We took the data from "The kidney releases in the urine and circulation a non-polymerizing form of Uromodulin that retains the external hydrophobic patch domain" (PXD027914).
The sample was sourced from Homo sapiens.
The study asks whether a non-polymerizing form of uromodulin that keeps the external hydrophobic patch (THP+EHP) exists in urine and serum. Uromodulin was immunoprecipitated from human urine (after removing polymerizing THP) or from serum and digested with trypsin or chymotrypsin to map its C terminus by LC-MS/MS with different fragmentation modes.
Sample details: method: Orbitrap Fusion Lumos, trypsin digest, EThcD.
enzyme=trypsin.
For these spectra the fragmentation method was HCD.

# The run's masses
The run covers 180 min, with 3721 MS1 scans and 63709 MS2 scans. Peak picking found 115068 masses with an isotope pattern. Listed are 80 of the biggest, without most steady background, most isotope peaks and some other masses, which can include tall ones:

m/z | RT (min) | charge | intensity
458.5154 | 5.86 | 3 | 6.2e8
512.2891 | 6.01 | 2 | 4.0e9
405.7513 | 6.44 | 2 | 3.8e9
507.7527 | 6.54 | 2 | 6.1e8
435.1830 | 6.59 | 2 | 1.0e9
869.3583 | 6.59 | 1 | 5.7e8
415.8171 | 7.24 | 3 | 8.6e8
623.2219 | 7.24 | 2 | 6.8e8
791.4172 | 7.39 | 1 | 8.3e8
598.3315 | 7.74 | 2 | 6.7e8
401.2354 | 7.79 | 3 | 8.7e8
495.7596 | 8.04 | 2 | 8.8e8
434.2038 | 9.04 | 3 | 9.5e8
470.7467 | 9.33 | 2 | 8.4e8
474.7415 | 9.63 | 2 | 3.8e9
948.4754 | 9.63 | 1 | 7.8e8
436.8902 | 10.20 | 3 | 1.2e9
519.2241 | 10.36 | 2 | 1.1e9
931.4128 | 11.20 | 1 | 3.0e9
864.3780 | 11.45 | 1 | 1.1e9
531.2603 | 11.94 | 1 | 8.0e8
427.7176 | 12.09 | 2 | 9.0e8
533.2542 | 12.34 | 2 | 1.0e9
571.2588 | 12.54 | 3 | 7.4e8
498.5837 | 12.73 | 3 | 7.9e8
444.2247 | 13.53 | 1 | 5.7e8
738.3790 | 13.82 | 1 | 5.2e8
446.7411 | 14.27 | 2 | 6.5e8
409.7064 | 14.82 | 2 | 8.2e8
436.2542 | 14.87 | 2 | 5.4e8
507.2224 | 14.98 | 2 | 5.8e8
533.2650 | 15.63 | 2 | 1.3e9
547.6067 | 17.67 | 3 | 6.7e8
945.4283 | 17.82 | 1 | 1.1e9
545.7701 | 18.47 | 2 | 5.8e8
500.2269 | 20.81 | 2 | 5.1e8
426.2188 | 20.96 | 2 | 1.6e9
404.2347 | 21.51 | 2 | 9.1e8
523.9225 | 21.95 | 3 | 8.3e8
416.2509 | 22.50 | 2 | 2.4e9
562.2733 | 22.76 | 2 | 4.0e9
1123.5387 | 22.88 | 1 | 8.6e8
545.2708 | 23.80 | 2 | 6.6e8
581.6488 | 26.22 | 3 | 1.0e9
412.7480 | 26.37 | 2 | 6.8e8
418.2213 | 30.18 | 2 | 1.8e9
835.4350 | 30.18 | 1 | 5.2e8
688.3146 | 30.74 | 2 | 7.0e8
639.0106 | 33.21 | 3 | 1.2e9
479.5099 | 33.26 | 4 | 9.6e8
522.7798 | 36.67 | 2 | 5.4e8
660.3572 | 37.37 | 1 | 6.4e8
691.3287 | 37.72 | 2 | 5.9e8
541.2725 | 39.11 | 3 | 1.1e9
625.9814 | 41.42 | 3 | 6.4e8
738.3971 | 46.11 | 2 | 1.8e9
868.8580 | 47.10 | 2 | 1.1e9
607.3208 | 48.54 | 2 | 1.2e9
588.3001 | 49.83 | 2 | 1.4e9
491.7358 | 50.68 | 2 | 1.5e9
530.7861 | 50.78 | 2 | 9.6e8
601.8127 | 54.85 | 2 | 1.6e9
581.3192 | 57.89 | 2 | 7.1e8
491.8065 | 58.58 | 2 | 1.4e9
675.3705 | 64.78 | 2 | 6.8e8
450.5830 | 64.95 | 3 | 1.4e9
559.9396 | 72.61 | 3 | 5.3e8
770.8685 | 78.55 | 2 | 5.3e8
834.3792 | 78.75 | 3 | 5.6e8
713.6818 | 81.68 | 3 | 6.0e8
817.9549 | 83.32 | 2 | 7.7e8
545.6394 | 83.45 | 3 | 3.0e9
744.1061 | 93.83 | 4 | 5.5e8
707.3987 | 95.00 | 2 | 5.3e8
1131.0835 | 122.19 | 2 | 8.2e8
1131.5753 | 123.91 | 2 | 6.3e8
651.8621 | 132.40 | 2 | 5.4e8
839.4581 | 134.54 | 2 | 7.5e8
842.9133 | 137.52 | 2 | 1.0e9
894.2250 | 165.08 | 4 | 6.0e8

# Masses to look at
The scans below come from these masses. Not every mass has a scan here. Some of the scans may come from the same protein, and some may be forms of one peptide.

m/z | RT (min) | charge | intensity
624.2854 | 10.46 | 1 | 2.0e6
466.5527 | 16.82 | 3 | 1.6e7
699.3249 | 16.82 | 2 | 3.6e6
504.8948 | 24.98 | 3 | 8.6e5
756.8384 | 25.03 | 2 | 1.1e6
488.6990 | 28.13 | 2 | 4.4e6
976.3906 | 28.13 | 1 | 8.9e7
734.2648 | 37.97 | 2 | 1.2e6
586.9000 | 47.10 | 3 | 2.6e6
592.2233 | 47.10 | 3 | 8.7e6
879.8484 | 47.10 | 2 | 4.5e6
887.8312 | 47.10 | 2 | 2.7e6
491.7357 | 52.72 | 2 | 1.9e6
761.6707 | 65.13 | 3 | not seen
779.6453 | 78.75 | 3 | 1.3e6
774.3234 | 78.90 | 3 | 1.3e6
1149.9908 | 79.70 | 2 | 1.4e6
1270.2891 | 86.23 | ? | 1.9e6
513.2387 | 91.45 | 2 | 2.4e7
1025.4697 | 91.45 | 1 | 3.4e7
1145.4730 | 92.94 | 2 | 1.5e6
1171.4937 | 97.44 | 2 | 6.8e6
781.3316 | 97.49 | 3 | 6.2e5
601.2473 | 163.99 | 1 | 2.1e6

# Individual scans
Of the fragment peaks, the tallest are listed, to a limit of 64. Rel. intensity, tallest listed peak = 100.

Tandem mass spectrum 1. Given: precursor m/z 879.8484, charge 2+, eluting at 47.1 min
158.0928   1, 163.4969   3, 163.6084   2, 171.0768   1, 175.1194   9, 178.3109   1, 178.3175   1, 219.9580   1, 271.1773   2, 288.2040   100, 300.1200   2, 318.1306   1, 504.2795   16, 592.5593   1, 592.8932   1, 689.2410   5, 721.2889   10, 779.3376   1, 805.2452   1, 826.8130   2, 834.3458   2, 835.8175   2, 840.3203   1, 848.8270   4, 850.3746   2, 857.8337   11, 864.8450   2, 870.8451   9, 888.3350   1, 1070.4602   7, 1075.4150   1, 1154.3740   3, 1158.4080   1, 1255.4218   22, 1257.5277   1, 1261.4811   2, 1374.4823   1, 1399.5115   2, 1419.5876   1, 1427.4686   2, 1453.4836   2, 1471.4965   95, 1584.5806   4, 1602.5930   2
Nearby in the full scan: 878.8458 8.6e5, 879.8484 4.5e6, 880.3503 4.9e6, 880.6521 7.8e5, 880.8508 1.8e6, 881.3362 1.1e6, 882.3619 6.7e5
Best hit: STEYGEGYAC[Carbamidomethyl]DTDLR and a sodium ion in place of a proton (+21.982 Da), position not fixed by the fragments (probable)
Ions assigned: y1 175.1194, y2 288.2040, y4 504.2795, y6 779.3376, y7 850.3746, y9 1070.4602, y12 1419.5876, b6 689.2410, b11 1255.4218, b13 1471.4965, b14 1584.5806, y1-NH3 158.0928, y2-NH3 271.1773, b2-H2O 171.0768, b13-H2O 1453.4836, prec-H2O^2 870.8451

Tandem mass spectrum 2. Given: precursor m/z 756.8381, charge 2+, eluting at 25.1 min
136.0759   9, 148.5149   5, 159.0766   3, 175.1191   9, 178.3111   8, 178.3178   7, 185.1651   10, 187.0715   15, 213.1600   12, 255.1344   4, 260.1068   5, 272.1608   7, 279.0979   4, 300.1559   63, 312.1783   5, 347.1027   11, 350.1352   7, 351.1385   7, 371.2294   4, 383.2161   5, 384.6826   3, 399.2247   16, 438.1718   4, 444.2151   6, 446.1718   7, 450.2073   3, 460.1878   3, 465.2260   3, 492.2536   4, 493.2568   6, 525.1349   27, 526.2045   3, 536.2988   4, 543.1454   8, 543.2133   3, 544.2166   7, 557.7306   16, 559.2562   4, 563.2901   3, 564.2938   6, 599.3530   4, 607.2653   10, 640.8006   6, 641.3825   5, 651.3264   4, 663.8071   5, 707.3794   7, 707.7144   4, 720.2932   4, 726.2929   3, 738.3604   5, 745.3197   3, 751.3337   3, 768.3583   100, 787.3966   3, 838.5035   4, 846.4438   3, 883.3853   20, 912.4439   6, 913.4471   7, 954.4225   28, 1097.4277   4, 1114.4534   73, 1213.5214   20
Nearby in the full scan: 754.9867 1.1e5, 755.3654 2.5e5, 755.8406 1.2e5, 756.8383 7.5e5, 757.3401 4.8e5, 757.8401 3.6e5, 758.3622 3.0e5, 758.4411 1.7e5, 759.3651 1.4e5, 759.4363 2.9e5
Best hit: DALVC[Carbamidomethyl]ADPC[Carbamidomethyl]QAHR (confident)
Ions assigned: y1 175.1191, y2 312.1783, y3 383.2161, y6 768.3583, y6^2 384.6826, y7 883.3853, y8 954.4225, y9 1114.4534, y9^2 557.7306, y10 1213.5214, y10^2 607.2653, y11^2 663.8071, b2 187.0715, b3 300.1559, b4 399.2247, b5 559.2562, b7 745.3197, y6-NH3 751.3337, y9-NH3 1097.4277, a2 159.0766, a3 272.1608, a4 371.2294, int LV-CO 185.1651, int LV 213.1600, int VC[Carbamidomethyl] 260.1068, int C[Carbamidomethyl]AD 347.1027, int VC[Carbamidomethyl]AD 446.1718

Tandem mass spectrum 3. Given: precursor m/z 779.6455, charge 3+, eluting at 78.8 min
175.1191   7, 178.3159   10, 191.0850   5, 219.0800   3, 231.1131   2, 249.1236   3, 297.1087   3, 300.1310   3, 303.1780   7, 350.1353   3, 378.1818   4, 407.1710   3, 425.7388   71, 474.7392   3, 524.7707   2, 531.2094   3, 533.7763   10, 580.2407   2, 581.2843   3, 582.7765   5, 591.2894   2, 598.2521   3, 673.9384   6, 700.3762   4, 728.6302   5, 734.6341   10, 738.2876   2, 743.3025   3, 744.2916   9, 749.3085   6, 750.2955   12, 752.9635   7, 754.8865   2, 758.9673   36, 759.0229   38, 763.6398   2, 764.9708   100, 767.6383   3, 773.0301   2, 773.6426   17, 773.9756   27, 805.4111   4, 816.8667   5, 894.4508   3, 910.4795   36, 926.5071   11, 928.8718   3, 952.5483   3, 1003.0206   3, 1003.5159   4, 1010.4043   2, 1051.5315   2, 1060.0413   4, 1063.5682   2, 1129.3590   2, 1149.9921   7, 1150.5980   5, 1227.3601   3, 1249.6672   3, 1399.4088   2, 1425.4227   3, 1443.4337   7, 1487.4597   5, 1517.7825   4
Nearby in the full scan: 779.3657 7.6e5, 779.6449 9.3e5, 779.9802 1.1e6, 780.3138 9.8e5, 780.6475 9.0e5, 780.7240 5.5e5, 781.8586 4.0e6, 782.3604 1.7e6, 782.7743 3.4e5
Best hit: STEYGEGYAC[Carbamidomethyl]DTDLRGWYR plus a calcium ion in place of two protons (+37.947 Da), site not determined (possible)
Ions assigned: y1 175.1191, y4 581.2843, y6^2 425.7388, y8^2 533.7763, y9^2 591.2894, y13^2 816.8667, y15^2 928.8718, y16^2 1010.4043, y16^3 673.9384, b13 1487.4597, y7-NH3^2 474.7392, y8-H2O^2 524.7707, y9-NH3^2 582.7765, prec-H2O^3 773.6426, prec-NH3^3 773.9756, int EYG 350.1353, int GWY 407.1710

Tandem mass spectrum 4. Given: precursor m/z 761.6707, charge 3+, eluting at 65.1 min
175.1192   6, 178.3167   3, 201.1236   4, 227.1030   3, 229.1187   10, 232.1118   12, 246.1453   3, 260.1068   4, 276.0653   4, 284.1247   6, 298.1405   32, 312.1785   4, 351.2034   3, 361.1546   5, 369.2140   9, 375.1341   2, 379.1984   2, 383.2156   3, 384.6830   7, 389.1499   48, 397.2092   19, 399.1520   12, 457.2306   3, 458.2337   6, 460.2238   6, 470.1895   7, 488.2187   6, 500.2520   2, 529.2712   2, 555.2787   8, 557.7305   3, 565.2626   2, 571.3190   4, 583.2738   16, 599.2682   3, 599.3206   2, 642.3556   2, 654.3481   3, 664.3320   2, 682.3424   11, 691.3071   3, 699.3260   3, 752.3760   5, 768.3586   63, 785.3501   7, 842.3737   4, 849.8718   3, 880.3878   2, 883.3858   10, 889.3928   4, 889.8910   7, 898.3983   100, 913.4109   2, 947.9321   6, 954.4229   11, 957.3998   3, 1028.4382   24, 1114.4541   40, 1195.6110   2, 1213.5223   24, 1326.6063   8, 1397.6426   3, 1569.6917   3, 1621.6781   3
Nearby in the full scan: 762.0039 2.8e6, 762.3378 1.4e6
Relative to scan 2, this peptide measures about 770.33 Da heavier. The peaks in common include that scan's y3, y6, y6^2, y7, y8, y9, y9^2 and y10. Shifted by that mass: that scan's b2 to 957.3998 (b9 here).
Best hit: LDC[Carbamidomethyl]VPEGDALVC[Carbamidomethyl]ADPC[Carbamidomethyl]QAHR (confident)
Ions assigned: y1 175.1192, y2 312.1785, y3 383.2156, y6 768.3586, y6^2 384.6830, y7 883.3858, y8 954.4229, y9 1114.4541, y9^2 557.7305, y10 1213.5223, y11 1326.6063, y12 1397.6426, y12^2 699.3260, y14 1569.6917, y14^2 785.3501, y15^2 849.8718, y16^2 898.3983, y17^2 947.9321, b2 229.1187, b3 389.1499, b4 488.2187, b9 957.3998, y16-H2O^2 889.3928, y16-NH3^2 889.8910, a2 201.1236, a3 361.1546, a4 460.2238, int PE 227.1030, int C[Carbamidomethyl]V-CO 232.1118, int C[Carbamidomethyl]V 260.1068, int DC[Carbamidomethyl] 276.0653, int PEG 284.1247, int DC[Carbamidomethyl]V 375.1341, int PEGD 399.1520, int PEGDA 470.1895, int PEGDAL 583.2738

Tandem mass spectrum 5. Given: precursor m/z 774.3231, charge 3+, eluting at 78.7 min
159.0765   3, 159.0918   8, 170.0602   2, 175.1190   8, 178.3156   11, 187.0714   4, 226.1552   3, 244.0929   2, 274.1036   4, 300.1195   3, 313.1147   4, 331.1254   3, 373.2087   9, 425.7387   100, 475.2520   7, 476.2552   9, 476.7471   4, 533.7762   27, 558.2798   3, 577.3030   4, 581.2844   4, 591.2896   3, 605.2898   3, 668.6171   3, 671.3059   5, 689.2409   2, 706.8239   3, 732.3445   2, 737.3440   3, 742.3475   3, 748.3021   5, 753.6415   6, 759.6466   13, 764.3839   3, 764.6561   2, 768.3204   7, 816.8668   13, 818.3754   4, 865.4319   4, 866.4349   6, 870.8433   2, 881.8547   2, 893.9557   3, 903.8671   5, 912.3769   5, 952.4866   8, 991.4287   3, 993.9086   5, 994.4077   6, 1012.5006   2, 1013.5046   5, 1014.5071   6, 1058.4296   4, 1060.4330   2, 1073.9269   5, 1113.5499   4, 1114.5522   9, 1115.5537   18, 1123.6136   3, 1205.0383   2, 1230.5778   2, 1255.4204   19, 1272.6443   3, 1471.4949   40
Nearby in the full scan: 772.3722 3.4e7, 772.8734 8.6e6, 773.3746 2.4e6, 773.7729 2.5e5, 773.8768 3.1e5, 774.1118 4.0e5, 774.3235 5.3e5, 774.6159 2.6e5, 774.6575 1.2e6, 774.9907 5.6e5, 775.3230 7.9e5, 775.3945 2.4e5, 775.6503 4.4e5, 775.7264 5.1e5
Compared with scan 1, the neutral mass is about 562.27 Da heavier. Recurring here: scan 1's b6, b11, b13 and y1.
Best hit: STEYGEGYAC[Carbamidomethyl]DTDLRGWYR with a sodium ion in place of a proton (+21.982 Da); the site is not settled (probable)
Ions assigned: y1 175.1190, y4 581.2844, y6^2 425.7387, y8^2 533.7762, y9^2 591.2896, y10^2 671.3059, y11^2 706.8239, y13^2 816.8668, y16^2 991.4287, b6 689.2409, b11 1255.4204, b13 1471.4949, b15^2 870.8433, b18^2 1073.9269, y17-NH3^2 1058.4296, prec-H2O^3 768.3204, int GE-CO 159.0765, int GE 187.0714, int GEG 244.0929, immonium W 159.0918

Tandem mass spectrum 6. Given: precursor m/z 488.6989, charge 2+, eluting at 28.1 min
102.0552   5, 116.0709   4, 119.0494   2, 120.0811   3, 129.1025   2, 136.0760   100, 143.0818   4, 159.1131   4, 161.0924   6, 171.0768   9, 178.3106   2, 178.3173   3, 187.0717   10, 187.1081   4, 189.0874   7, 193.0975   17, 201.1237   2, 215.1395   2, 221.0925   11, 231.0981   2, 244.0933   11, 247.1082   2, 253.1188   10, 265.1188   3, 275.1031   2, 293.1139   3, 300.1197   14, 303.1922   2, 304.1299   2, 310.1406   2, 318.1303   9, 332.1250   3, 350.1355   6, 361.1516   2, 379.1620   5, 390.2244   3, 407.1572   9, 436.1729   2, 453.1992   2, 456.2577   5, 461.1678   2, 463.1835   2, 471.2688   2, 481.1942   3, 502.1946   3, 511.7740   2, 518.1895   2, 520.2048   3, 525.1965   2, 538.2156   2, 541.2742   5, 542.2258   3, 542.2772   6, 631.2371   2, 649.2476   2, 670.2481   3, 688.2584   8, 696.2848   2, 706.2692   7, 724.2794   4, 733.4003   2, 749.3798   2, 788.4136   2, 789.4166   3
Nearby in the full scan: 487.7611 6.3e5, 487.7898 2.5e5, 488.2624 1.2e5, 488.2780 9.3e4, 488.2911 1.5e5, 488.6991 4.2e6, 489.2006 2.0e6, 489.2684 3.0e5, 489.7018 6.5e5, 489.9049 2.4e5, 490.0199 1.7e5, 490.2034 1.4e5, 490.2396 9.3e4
Best hit: STEYGEGYA (confident)
Ions assigned: y2 253.1188, y3 310.1406, b2 189.0874, b3 318.1303, b4 481.1942, b5 538.2156, b7 724.2794, b2-H2O 171.0768, b3-H2O 300.1197, b4-H2O 463.1835, b5-H2O 520.2048, b6-H2O 649.2476, b7-H2O 706.2692, a2 161.0924, a4 453.1992, a7 696.2848, int GE 187.0717, int YG-CO 193.0975, int YG 221.0925, int TE 231.0981, int GEG 244.0933, int EY-CO 265.1188, int EY-H2O 275.1031, int EY 293.1139, int EYG-H2O 332.1250, int EYG 350.1355, int YGEG 407.1572, immonium E 102.0552, immonium Y 136.0760

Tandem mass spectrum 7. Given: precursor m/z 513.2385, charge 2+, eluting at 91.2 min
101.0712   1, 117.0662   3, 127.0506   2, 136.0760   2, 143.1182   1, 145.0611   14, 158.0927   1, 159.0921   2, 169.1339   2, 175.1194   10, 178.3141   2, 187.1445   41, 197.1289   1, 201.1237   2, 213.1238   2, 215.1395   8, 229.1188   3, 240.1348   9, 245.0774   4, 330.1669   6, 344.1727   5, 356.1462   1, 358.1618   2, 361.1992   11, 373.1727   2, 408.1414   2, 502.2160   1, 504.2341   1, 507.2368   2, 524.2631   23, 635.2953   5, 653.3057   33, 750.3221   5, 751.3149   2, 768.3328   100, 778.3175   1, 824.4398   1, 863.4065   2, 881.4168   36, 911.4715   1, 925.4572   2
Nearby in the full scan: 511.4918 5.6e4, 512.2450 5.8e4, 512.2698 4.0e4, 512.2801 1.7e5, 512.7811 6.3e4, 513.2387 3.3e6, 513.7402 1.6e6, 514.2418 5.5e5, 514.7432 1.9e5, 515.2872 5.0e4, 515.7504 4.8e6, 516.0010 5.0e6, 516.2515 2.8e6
Best hit: [Carbamyl]-TLDEYWR (probable)
Ions assigned: y1 175.1194, y2 361.1992, y3 524.2631, y4 653.3057, y5 768.3328, y6 881.4168, b1 145.0611, b3 373.1727, b4 502.2160, y1-NH3 158.0927, y2-NH3 344.1727, y3-NH3 507.2368, y4-H2O 635.2953, y5-H2O 750.3221, y6-H2O 863.4065, b2-H2O 240.1348, a1 117.0662, prec-H2O^2 504.2341, int LD-CO 201.1237, int LD 229.1188, int DE 245.0774, int LDE 358.1618, int DEY 408.1414, immonium Y 136.0760, immonium W 159.0921

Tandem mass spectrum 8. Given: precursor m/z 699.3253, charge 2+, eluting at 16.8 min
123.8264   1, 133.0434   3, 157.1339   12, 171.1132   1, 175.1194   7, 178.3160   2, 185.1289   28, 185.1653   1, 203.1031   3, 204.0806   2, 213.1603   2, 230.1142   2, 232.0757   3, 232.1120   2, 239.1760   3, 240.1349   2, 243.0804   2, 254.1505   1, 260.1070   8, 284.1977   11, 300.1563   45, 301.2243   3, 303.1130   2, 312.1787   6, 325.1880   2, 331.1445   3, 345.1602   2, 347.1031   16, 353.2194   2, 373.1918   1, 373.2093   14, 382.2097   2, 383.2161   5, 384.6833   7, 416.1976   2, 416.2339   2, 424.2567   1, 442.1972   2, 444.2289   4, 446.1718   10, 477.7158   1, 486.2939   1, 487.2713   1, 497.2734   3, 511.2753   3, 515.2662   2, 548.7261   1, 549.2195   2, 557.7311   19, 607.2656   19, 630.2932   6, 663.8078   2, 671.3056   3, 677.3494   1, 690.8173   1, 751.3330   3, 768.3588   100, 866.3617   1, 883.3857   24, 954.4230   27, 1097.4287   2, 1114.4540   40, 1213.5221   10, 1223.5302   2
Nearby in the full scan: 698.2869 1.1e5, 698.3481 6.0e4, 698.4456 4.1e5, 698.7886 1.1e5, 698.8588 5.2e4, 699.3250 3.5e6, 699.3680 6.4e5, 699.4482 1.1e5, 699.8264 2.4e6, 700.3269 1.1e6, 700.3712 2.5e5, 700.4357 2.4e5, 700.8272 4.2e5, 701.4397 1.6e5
Against scan 2, the neutral mass is about 115.03 Da lighter. Recurring here: scan 2's y6^2, y7, y8, y9, y9^2, y10, y10^2 and y11^2. Moved by the same mass: that scan's b3 to 185.1289 (b2 here), b4 to 284.1977 (b3 here), b5 to 444.2289 (b4 here), b7 to 630.2932 (b6 here).
Best hit: ALVC[Carbamidomethyl]ADPC[Carbamidomethyl]QAHR (confident)
Ions assigned: y1 175.1194, y2 312.1787, y3 383.2161, y4 511.2753, y5 671.3056, y6 768.3588, y6^2 384.6833, y7 883.3857, y7^2 442.1972, y8 954.4230, y8^2 477.7158, y9 1114.4540, y9^2 557.7311, y10 1213.5221, y10^2 607.2656, y11^2 663.8078, b2 185.1289, b3 284.1977, b4 444.2289, b5 515.2662, b6 630.2932, b11 1223.5302, y6-NH3 751.3330, y7-NH3 866.3617, y9-NH3 1097.4287, y9-H2O^2 548.7261, y9-NH3^2 549.2195, a2 157.1339, a4 416.2339, a5 487.2713, prec-NH3^2 690.8173, int LV-CO 185.1653, int C[Carbamidomethyl]A-CO 204.0806, int LV 213.1603, int C[Carbamidomethyl]A 232.0757, int VC[Carbamidomethyl]-CO 232.1120, int VC[Carbamidomethyl] 260.1070, int VC[Carbamidomethyl]A 331.1445, int C[Carbamidomethyl]AD 347.1031, int LVC[Carbamidomethyl] 373.1918, int VC[Carbamidomethyl]AD 446.1718, immonium C(cam) 133.0434

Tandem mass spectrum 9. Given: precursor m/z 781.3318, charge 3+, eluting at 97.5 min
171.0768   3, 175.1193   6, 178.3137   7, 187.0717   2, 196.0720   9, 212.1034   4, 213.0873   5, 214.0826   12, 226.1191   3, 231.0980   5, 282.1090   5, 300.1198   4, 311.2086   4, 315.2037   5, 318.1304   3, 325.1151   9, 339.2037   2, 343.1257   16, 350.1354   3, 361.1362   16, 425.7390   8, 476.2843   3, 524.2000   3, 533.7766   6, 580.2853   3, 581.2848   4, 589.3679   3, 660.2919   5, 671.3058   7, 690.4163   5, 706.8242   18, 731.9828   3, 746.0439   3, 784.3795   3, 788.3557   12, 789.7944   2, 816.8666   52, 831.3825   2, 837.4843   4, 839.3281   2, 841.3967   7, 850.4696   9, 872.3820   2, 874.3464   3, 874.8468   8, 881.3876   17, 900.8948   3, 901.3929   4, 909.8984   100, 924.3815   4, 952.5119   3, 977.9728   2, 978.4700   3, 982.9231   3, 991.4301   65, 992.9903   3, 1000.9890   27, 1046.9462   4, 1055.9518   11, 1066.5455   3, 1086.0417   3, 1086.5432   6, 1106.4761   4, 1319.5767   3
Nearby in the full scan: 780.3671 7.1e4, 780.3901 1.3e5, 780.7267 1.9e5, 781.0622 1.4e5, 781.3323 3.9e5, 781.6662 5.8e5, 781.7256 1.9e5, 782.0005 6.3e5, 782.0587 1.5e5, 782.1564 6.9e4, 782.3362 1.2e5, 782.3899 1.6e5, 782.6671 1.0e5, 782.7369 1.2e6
Against scan 5, the neutral mass is about 21.03 Da heavier. The peaks in common include that scan's y1, y4, y6^2, y8^2, y10^2, y11^2, y13^2 and y16^2.
Best hit: [Carbamyl]-STEYGEGYAC[Carbamidomethyl]DTDLRGWYR (probable)
Ions assigned: y1 175.1193, y4 581.2848, y6 850.4696, y6^2 425.7390, y8 1066.5455, y8^2 533.7766, y10^2 671.3058, y11^2 706.8242, y12^2 788.3557, y13^2 816.8666, y14^2 881.3876, y15^2 909.8984, y16^2 991.4301, y17^2 1055.9518, y18^2 1106.4761, b3 361.1362, b4 524.2000, y14-H2O^2 872.3820, y15-H2O^2 900.8948, y15-NH3^2 901.3929, y16-NH3^2 982.9231, y17-H2O^2 1046.9462, b2-H2O 214.0826, b3-H2O 343.1257, int GE 187.0717, int TE-H2O 213.0873, int TE 231.0980, int EYG 350.1354

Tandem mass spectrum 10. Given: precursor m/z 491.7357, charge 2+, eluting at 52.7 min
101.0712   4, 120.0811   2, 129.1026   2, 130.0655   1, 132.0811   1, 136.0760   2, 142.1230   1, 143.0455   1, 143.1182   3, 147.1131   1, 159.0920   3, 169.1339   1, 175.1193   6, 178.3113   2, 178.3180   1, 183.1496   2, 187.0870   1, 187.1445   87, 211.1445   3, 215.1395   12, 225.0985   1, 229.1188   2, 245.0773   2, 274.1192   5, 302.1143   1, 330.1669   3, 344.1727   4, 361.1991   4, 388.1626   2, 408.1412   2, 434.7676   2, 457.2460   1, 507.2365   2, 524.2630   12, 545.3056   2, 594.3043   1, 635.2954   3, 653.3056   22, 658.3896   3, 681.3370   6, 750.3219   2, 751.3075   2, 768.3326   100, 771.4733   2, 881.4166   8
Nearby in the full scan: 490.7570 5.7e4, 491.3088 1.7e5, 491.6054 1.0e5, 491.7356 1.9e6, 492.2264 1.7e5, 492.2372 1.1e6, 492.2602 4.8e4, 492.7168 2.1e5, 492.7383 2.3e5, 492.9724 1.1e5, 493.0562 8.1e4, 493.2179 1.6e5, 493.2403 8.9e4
Relative to scan 7, this peptide measures about 43.01 Da lighter. Shared peaks include scan 7's y1, y2, y3, y4, y5 and y6. Moved by the same mass: that scan's b3 to 330.1669.
Best hit: TLDEYWR (confident)
Ions assigned: y1 175.1193, y2 361.1991, y3 524.2630, y4 653.3056, y5 768.3326, y6 881.4166, b2 215.1395, b3 330.1669, y2-NH3 344.1727, y3-NH3 507.2365, y4-H2O 635.2954, y5-H2O 750.3219, y5-NH3 751.3075, a2 187.1445, int LD 229.1188, int DE 245.0773, int DEY 408.1412, immonium Y 136.0760, immonium W 159.0920

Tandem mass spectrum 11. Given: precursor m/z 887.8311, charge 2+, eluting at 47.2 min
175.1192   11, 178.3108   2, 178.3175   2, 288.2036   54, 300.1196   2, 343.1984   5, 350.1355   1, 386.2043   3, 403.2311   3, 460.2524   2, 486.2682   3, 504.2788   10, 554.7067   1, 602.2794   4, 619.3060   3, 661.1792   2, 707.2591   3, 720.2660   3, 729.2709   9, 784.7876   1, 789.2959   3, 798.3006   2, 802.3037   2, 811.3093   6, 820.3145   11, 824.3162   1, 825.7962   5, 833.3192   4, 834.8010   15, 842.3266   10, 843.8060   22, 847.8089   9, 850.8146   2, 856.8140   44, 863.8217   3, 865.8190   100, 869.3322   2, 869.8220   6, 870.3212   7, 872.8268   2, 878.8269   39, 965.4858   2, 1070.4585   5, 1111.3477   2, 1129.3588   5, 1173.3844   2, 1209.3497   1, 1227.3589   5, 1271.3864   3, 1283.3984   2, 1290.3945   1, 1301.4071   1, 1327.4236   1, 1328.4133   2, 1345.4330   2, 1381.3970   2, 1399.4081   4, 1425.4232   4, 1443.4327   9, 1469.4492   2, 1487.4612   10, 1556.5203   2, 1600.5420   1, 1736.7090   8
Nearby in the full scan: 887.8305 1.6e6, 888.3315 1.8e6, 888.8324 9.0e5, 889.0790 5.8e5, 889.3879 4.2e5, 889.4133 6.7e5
Relative to scan 1, this peptide measures about 15.97 Da heavier. Recurring here: that scan's y1, y2, y4 and y9. Shifted by that mass: scan 1's b11 to 1271.3864, b13 to 1487.4612, b14 to 1600.5420.
Best hit: STEYGEGYAC[Carbamidomethyl]DTDLR plus a calcium ion in place of two protons (+37.947 Da), site not determined (probable)
Ions assigned: y1 175.1192, y2 288.2036, y3 403.2311, y4 504.2788, y5 619.3060, y9 1070.4585, y12^2 729.2709, b11 1271.3864, b13 1487.4612, b14 1600.5420, y3-NH3 386.2043, y4-H2O 486.2682, y5-NH3 602.2794, y12-H2O^2 720.2660, y13-H2O^2 784.7876, b3-H2O 300.1196, b13-H2O 1469.4492, prec-H2O^2 878.8269, int EYG 350.1355

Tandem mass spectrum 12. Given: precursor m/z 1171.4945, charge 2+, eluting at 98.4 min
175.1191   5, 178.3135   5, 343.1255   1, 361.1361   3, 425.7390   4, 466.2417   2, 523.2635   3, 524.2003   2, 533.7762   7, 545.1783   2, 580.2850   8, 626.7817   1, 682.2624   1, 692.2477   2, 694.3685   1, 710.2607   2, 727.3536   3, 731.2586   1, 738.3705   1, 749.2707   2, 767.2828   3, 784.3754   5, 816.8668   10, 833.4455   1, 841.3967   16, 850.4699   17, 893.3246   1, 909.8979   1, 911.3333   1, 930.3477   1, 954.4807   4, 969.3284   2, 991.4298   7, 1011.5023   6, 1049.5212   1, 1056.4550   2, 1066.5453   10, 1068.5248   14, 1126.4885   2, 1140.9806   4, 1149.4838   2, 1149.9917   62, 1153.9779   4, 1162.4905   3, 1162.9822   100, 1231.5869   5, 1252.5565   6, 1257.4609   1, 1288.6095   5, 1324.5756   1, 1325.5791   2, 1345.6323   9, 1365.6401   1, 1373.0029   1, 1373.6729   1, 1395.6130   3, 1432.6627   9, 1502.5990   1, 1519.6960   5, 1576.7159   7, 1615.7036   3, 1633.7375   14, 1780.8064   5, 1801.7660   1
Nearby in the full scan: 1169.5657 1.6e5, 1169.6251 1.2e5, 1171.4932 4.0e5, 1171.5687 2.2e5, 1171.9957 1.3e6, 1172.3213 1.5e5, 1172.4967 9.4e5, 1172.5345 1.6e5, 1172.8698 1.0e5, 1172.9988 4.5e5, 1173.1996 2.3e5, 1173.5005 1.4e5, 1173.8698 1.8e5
Best hit: [Carbamyl]-STEYGEGYAC[Carbamidomethyl]DTDLRGWYR (unlikely)
Ions assigned: y1 175.1191, y6 850.4699, y8 1066.5453, y13^2 816.8668, y15^2 909.8979, y16^2 991.4298, b3 361.1361, b4 524.2003, b6 710.2607, b7 767.2828, b8 930.3477, y6-NH3 833.4455, y8-NH3 1049.5212, y10-NH3 1324.5756, y11-NH3 1395.6130, y13-NH3 1615.7036, y15-NH3 1801.7660, b3-H2O 343.1255, b6-H2O 692.2477, b7-H2O 749.2707, prec-H2O^2 1162.4905, prec-NH3^2 1162.9822, y10-NH3+i 1325.5791

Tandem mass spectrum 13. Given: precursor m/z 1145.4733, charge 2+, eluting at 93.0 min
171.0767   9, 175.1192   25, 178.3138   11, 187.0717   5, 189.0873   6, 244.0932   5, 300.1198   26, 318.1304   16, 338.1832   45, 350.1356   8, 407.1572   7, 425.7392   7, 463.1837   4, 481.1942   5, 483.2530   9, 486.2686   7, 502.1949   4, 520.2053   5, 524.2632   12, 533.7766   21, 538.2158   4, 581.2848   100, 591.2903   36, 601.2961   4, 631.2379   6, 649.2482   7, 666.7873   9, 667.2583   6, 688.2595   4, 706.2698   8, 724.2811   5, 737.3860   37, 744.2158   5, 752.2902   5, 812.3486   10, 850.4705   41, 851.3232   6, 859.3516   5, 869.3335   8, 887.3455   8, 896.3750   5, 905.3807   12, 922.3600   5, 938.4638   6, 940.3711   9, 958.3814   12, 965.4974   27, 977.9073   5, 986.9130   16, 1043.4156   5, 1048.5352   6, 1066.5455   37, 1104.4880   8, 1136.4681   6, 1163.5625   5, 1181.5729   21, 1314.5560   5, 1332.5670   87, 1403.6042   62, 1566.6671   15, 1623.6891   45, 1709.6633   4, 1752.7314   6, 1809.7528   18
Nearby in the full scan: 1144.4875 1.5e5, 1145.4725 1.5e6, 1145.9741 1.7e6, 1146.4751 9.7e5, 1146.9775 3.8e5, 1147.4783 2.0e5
Compared with scan 5, this peptide measures about 31.02 Da lighter. Recurring here: that scan's y1, y4 and y9^2.
Best hit: STEYGEGYAC[Trioxidation]DTDLRGWYR (probable)
Ions assigned: y1 175.1192, y2 338.1832, y3 524.2632, y4 581.2848, y5 737.3860, y6 850.4705, y7 965.4974, y8 1066.5455, y9 1181.5729, y9^2 591.2903, y10 1332.5670, y10^2 666.7873, y11 1403.6042, y12 1566.6671, y13 1623.6891, y13^2 812.3486, y14 1752.7314, y15 1809.7528, y15^2 905.3807, y16^2 986.9130, b2 189.0873, b3 318.1304, b4 481.1942, b5 538.2158, b6 667.2583, b7 724.2811, b8 887.3455, b9 958.3814, b15 1709.6633, y8-H2O 1048.5352, y9-H2O 1163.5625, y10-H2O 1314.5560, y15-H2O^2 896.3750, y16-H2O^2 977.9073, b2-H2O 171.0767, b3-H2O 300.1198, b4-H2O 463.1837, b5-H2O 520.2053, b6-H2O 649.2482, b7-H2O 706.2698, b8-H2O 869.3335, b9-H2O 940.3711, a8 859.3516, prec-H2O^2 1136.4681, int GE 187.0717, int GEG 244.0932, int EYG 350.1356, int YGEG 407.1572, int TDLR 486.2686

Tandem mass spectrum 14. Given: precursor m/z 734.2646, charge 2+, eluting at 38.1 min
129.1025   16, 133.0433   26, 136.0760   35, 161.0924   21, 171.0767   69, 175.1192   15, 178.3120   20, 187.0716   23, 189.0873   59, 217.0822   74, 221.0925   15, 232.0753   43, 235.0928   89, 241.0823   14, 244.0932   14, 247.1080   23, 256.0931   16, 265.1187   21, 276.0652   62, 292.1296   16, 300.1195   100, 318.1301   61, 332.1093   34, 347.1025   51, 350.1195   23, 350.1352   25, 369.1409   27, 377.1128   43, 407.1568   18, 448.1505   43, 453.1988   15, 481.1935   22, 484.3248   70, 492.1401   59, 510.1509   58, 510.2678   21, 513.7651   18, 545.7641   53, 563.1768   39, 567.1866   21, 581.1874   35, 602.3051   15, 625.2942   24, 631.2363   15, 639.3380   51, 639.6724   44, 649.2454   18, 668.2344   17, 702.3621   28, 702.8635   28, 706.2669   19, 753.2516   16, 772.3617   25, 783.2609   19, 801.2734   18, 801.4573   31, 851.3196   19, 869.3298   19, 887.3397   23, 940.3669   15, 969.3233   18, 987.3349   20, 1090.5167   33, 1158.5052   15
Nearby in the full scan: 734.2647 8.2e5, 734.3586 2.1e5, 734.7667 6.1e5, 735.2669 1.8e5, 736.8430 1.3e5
Against scan 6, the neutral mass is about 491.13 Da heavier. The peaks in common include that scan's b2, b3 and b4. Moved by the same mass: that scan's y3 to 801.2734 (y7 here).
Best hit: STEYGEGYAC[Carbamidomethyl]DTD (confident)
Ions assigned: y2 235.0928, y3 350.1195, y4 510.1509, y5 581.1874, y7 801.2734, y9 987.3349, b2 189.0873, b3 318.1301, b4 481.1935, b8 887.3397, y2-H2O 217.0822, y3-H2O 332.1093, y4-H2O 492.1401, y5-H2O 563.1768, y7-H2O 783.2609, y9-H2O 969.3233, b2-H2O 171.0767, b3-H2O 300.1195, b6-H2O 649.2454, b7-H2O 706.2669, b8-H2O 869.3298, b9-H2O 940.3669, a2 161.0924, a4 453.1988, int GE 187.0716, int YG 221.0925, int AC[Carbamidomethyl] 232.0753, int GEG 244.0932, int C[Carbamidomethyl]D 276.0652, int GYA 292.1296, int AC[Carbamidomethyl]D 347.1025, int EYG 350.1352, int C[Carbamidomethyl]DT 377.1128, int YGEG 407.1568, int AC[Carbamidomethyl]DT 448.1505, immonium C(cam) 133.0433, immonium Y 136.0760

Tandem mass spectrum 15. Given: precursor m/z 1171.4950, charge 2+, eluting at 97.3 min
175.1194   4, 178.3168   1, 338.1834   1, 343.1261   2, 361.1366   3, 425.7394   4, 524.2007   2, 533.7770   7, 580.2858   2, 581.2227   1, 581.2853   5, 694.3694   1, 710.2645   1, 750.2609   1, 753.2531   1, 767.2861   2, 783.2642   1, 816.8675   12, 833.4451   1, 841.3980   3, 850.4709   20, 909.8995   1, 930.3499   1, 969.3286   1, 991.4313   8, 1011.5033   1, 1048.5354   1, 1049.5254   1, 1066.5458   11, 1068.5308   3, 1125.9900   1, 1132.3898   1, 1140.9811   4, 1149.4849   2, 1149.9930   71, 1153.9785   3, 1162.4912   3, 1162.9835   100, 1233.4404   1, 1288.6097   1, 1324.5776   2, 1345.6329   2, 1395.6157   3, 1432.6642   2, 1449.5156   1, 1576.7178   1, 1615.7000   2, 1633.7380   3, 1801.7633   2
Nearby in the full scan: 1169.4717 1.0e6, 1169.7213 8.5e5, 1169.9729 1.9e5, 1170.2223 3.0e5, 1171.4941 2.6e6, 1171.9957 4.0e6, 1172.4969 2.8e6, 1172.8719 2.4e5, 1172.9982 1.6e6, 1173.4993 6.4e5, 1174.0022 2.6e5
The same neutral mass as scan 9, in a different charge state and at about the same time. Recurring here: that scan's b4, y1, y4, y6, y8, y13^2, y15^2 and y16^2.
Best hit: [Carbamyl]-STEYGEGYAC[Carbamidomethyl]DTDLRGWYR (probable)
Ions assigned: y1 175.1194, y2 338.1834, y4 581.2853, y6 850.4709, y8 1066.5458, y13^2 816.8675, y15^2 909.8995, y16^2 991.4313, b3 361.1366, b4 524.2007, b5 581.2227, b6 710.2645, b7 767.2861, b8 930.3499, y6-NH3 833.4451, y8-H2O 1048.5354, y8-NH3 1049.5254, y10-NH3 1324.5776, y11-NH3 1395.6157, y13-NH3 1615.7000, y15-NH3 1801.7633, b3-H2O 343.1261, prec-H2O^2 1162.4912, prec-NH3^2 1162.9835

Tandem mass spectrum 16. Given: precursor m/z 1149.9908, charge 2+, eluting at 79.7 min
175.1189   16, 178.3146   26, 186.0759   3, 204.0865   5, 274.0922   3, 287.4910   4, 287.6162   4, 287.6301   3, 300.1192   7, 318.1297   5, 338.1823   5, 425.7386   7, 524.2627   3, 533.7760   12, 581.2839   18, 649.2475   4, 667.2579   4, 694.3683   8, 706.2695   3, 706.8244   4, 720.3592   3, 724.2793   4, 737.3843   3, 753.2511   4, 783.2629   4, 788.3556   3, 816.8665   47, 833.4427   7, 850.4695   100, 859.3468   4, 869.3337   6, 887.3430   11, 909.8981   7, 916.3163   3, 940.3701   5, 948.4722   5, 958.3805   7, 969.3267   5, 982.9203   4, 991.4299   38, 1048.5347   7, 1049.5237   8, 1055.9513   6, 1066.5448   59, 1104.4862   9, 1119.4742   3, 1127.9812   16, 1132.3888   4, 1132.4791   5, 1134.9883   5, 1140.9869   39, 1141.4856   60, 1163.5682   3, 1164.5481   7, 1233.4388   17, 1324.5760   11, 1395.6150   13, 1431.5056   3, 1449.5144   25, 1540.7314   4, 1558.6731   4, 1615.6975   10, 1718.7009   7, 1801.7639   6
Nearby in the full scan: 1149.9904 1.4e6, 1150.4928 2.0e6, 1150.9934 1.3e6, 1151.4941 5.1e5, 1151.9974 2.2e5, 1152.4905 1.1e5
Relative to scan 13, this peptide measures about 9.03 Da heavier. The peaks in common include scan 13's b9, y1, y2, y3, y4, y5, y6 and y8. Shifted by that mass, divided by the ion's charge: that scan's b15 to 1718.7009, y13^2 to 816.8665, y15^2 to 909.8981, y16^2 to 991.4299.
Best hit: STEYGEGYAC[Carbamidomethyl]DTDLRGWYR (confident)
Ions assigned: y1 175.1189, y2 338.1823, y3 524.2627, y4 581.2839, y5 737.3843, y6 850.4695, y8 1066.5448, y11^2 706.8244, y12^2 788.3556, y13^2 816.8665, y15^2 909.8981, y16^2 991.4299, y17^2 1055.9513, b3 318.1297, b6 667.2579, b7 724.2793, b8 887.3430, b9 958.3805, b11 1233.4388, b13 1449.5144, b15 1718.7009, y5-NH3 720.3592, y6-NH3 833.4427, y7-NH3 948.4722, y8-H2O 1048.5347, y8-NH3 1049.5237, y9-H2O 1163.5682, y9-NH3 1164.5481, y10-NH3 1324.5760, y11-NH3 1395.6150, y12-NH3 1558.6731, y13-NH3 1615.6975, y15-NH3 1801.7639, y16-NH3^2 982.9203, b3-H2O 300.1192, b6-H2O 649.2475, b7-H2O 706.2695, b8-H2O 869.3337, b9-H2O 940.3701, b13-H2O 1431.5056, a8 859.3468, prec-H2O^2 1140.9869, prec-NH3^2 1141.4856

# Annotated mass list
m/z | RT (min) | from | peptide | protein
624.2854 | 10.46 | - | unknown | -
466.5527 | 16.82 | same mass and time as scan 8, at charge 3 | ALVC[Carbamidomethyl]ADPC[Carbamidomethyl]QAHR | UMOD
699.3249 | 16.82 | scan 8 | ALVC[Carbamidomethyl]ADPC[Carbamidomethyl]QAHR | UMOD
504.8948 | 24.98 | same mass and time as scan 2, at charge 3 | DALVC[Carbamidomethyl]ADPC[Carbamidomethyl]QAHR | UMOD
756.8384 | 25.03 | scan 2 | DALVC[Carbamidomethyl]ADPC[Carbamidomethyl]QAHR | UMOD
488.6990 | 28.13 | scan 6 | STEYGEGYA | UMOD
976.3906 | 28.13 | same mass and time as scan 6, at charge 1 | STEYGEGYA | UMOD
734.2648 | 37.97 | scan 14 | STEYGEGYAC[Carbamidomethyl]DTD | UMOD
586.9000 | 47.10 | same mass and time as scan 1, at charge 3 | STEYGEGYAC[Carbamidomethyl]DTDLR with a sodium ion in place of a proton (+21.982 Da) (unlocalised) | UMOD
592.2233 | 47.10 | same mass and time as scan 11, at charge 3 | STEYGEGYAC[Carbamidomethyl]DTDLR plus a calcium ion in place of two protons (+37.947 Da), site not determined | UMOD
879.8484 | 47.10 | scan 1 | STEYGEGYAC[Carbamidomethyl]DTDLR with a sodium ion in place of a proton (+21.982 Da); the site is not settled | UMOD
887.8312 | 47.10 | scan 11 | STEYGEGYAC[Carbamidomethyl]DTDLR and a calcium ion in place of two protons (+37.947 Da), position not fixed by the fragments | UMOD
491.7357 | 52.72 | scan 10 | TLDEYWR | UMOD
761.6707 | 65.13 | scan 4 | LDC[Carbamidomethyl]VPEGDALVC[Carbamidomethyl]ADPC[Carbamidomethyl]QAHR | UMOD
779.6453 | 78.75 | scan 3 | STEYGEGYAC[Carbamidomethyl]DTDLRGWYR and a calcium ion in place of two protons (+37.947 Da), position not fixed by the fragments (only a guess) | UMOD, if the peptide is right
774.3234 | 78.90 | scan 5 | STEYGEGYAC[Carbamidomethyl]DTDLRGWYR, carrying a sodium ion in place of a proton (+21.982 Da) at an undetermined site | UMOD
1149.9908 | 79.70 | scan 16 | STEYGEGYAC[Carbamidomethyl]DTDLRGWYR | UMOD
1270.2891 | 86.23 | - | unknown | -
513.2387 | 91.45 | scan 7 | [Carbamyl]-TLDEYWR | UMOD
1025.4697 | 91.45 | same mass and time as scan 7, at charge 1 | [Carbamyl]-TLDEYWR | UMOD
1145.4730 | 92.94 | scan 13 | STEYGEGYAC[Trioxidation]DTDLRGWYR | UMOD
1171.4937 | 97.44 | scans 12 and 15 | [Carbamyl]-STEYGEGYAC[Carbamidomethyl]DTDLRGWYR | UMOD
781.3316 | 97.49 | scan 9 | [Carbamyl]-STEYGEGYAC[Carbamidomethyl]DTDLRGWYR | UMOD
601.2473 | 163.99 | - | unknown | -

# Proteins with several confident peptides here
- Scans 1, 2, 4, 5, 6, 7, 8, 9, 10, 11, 13, 14, 15 and 16: 8 peptides of Uromodulin (UMOD, P07911). These scans cover residues 159-204 of its 640 residues. Scans 3 and 12 may belong here too.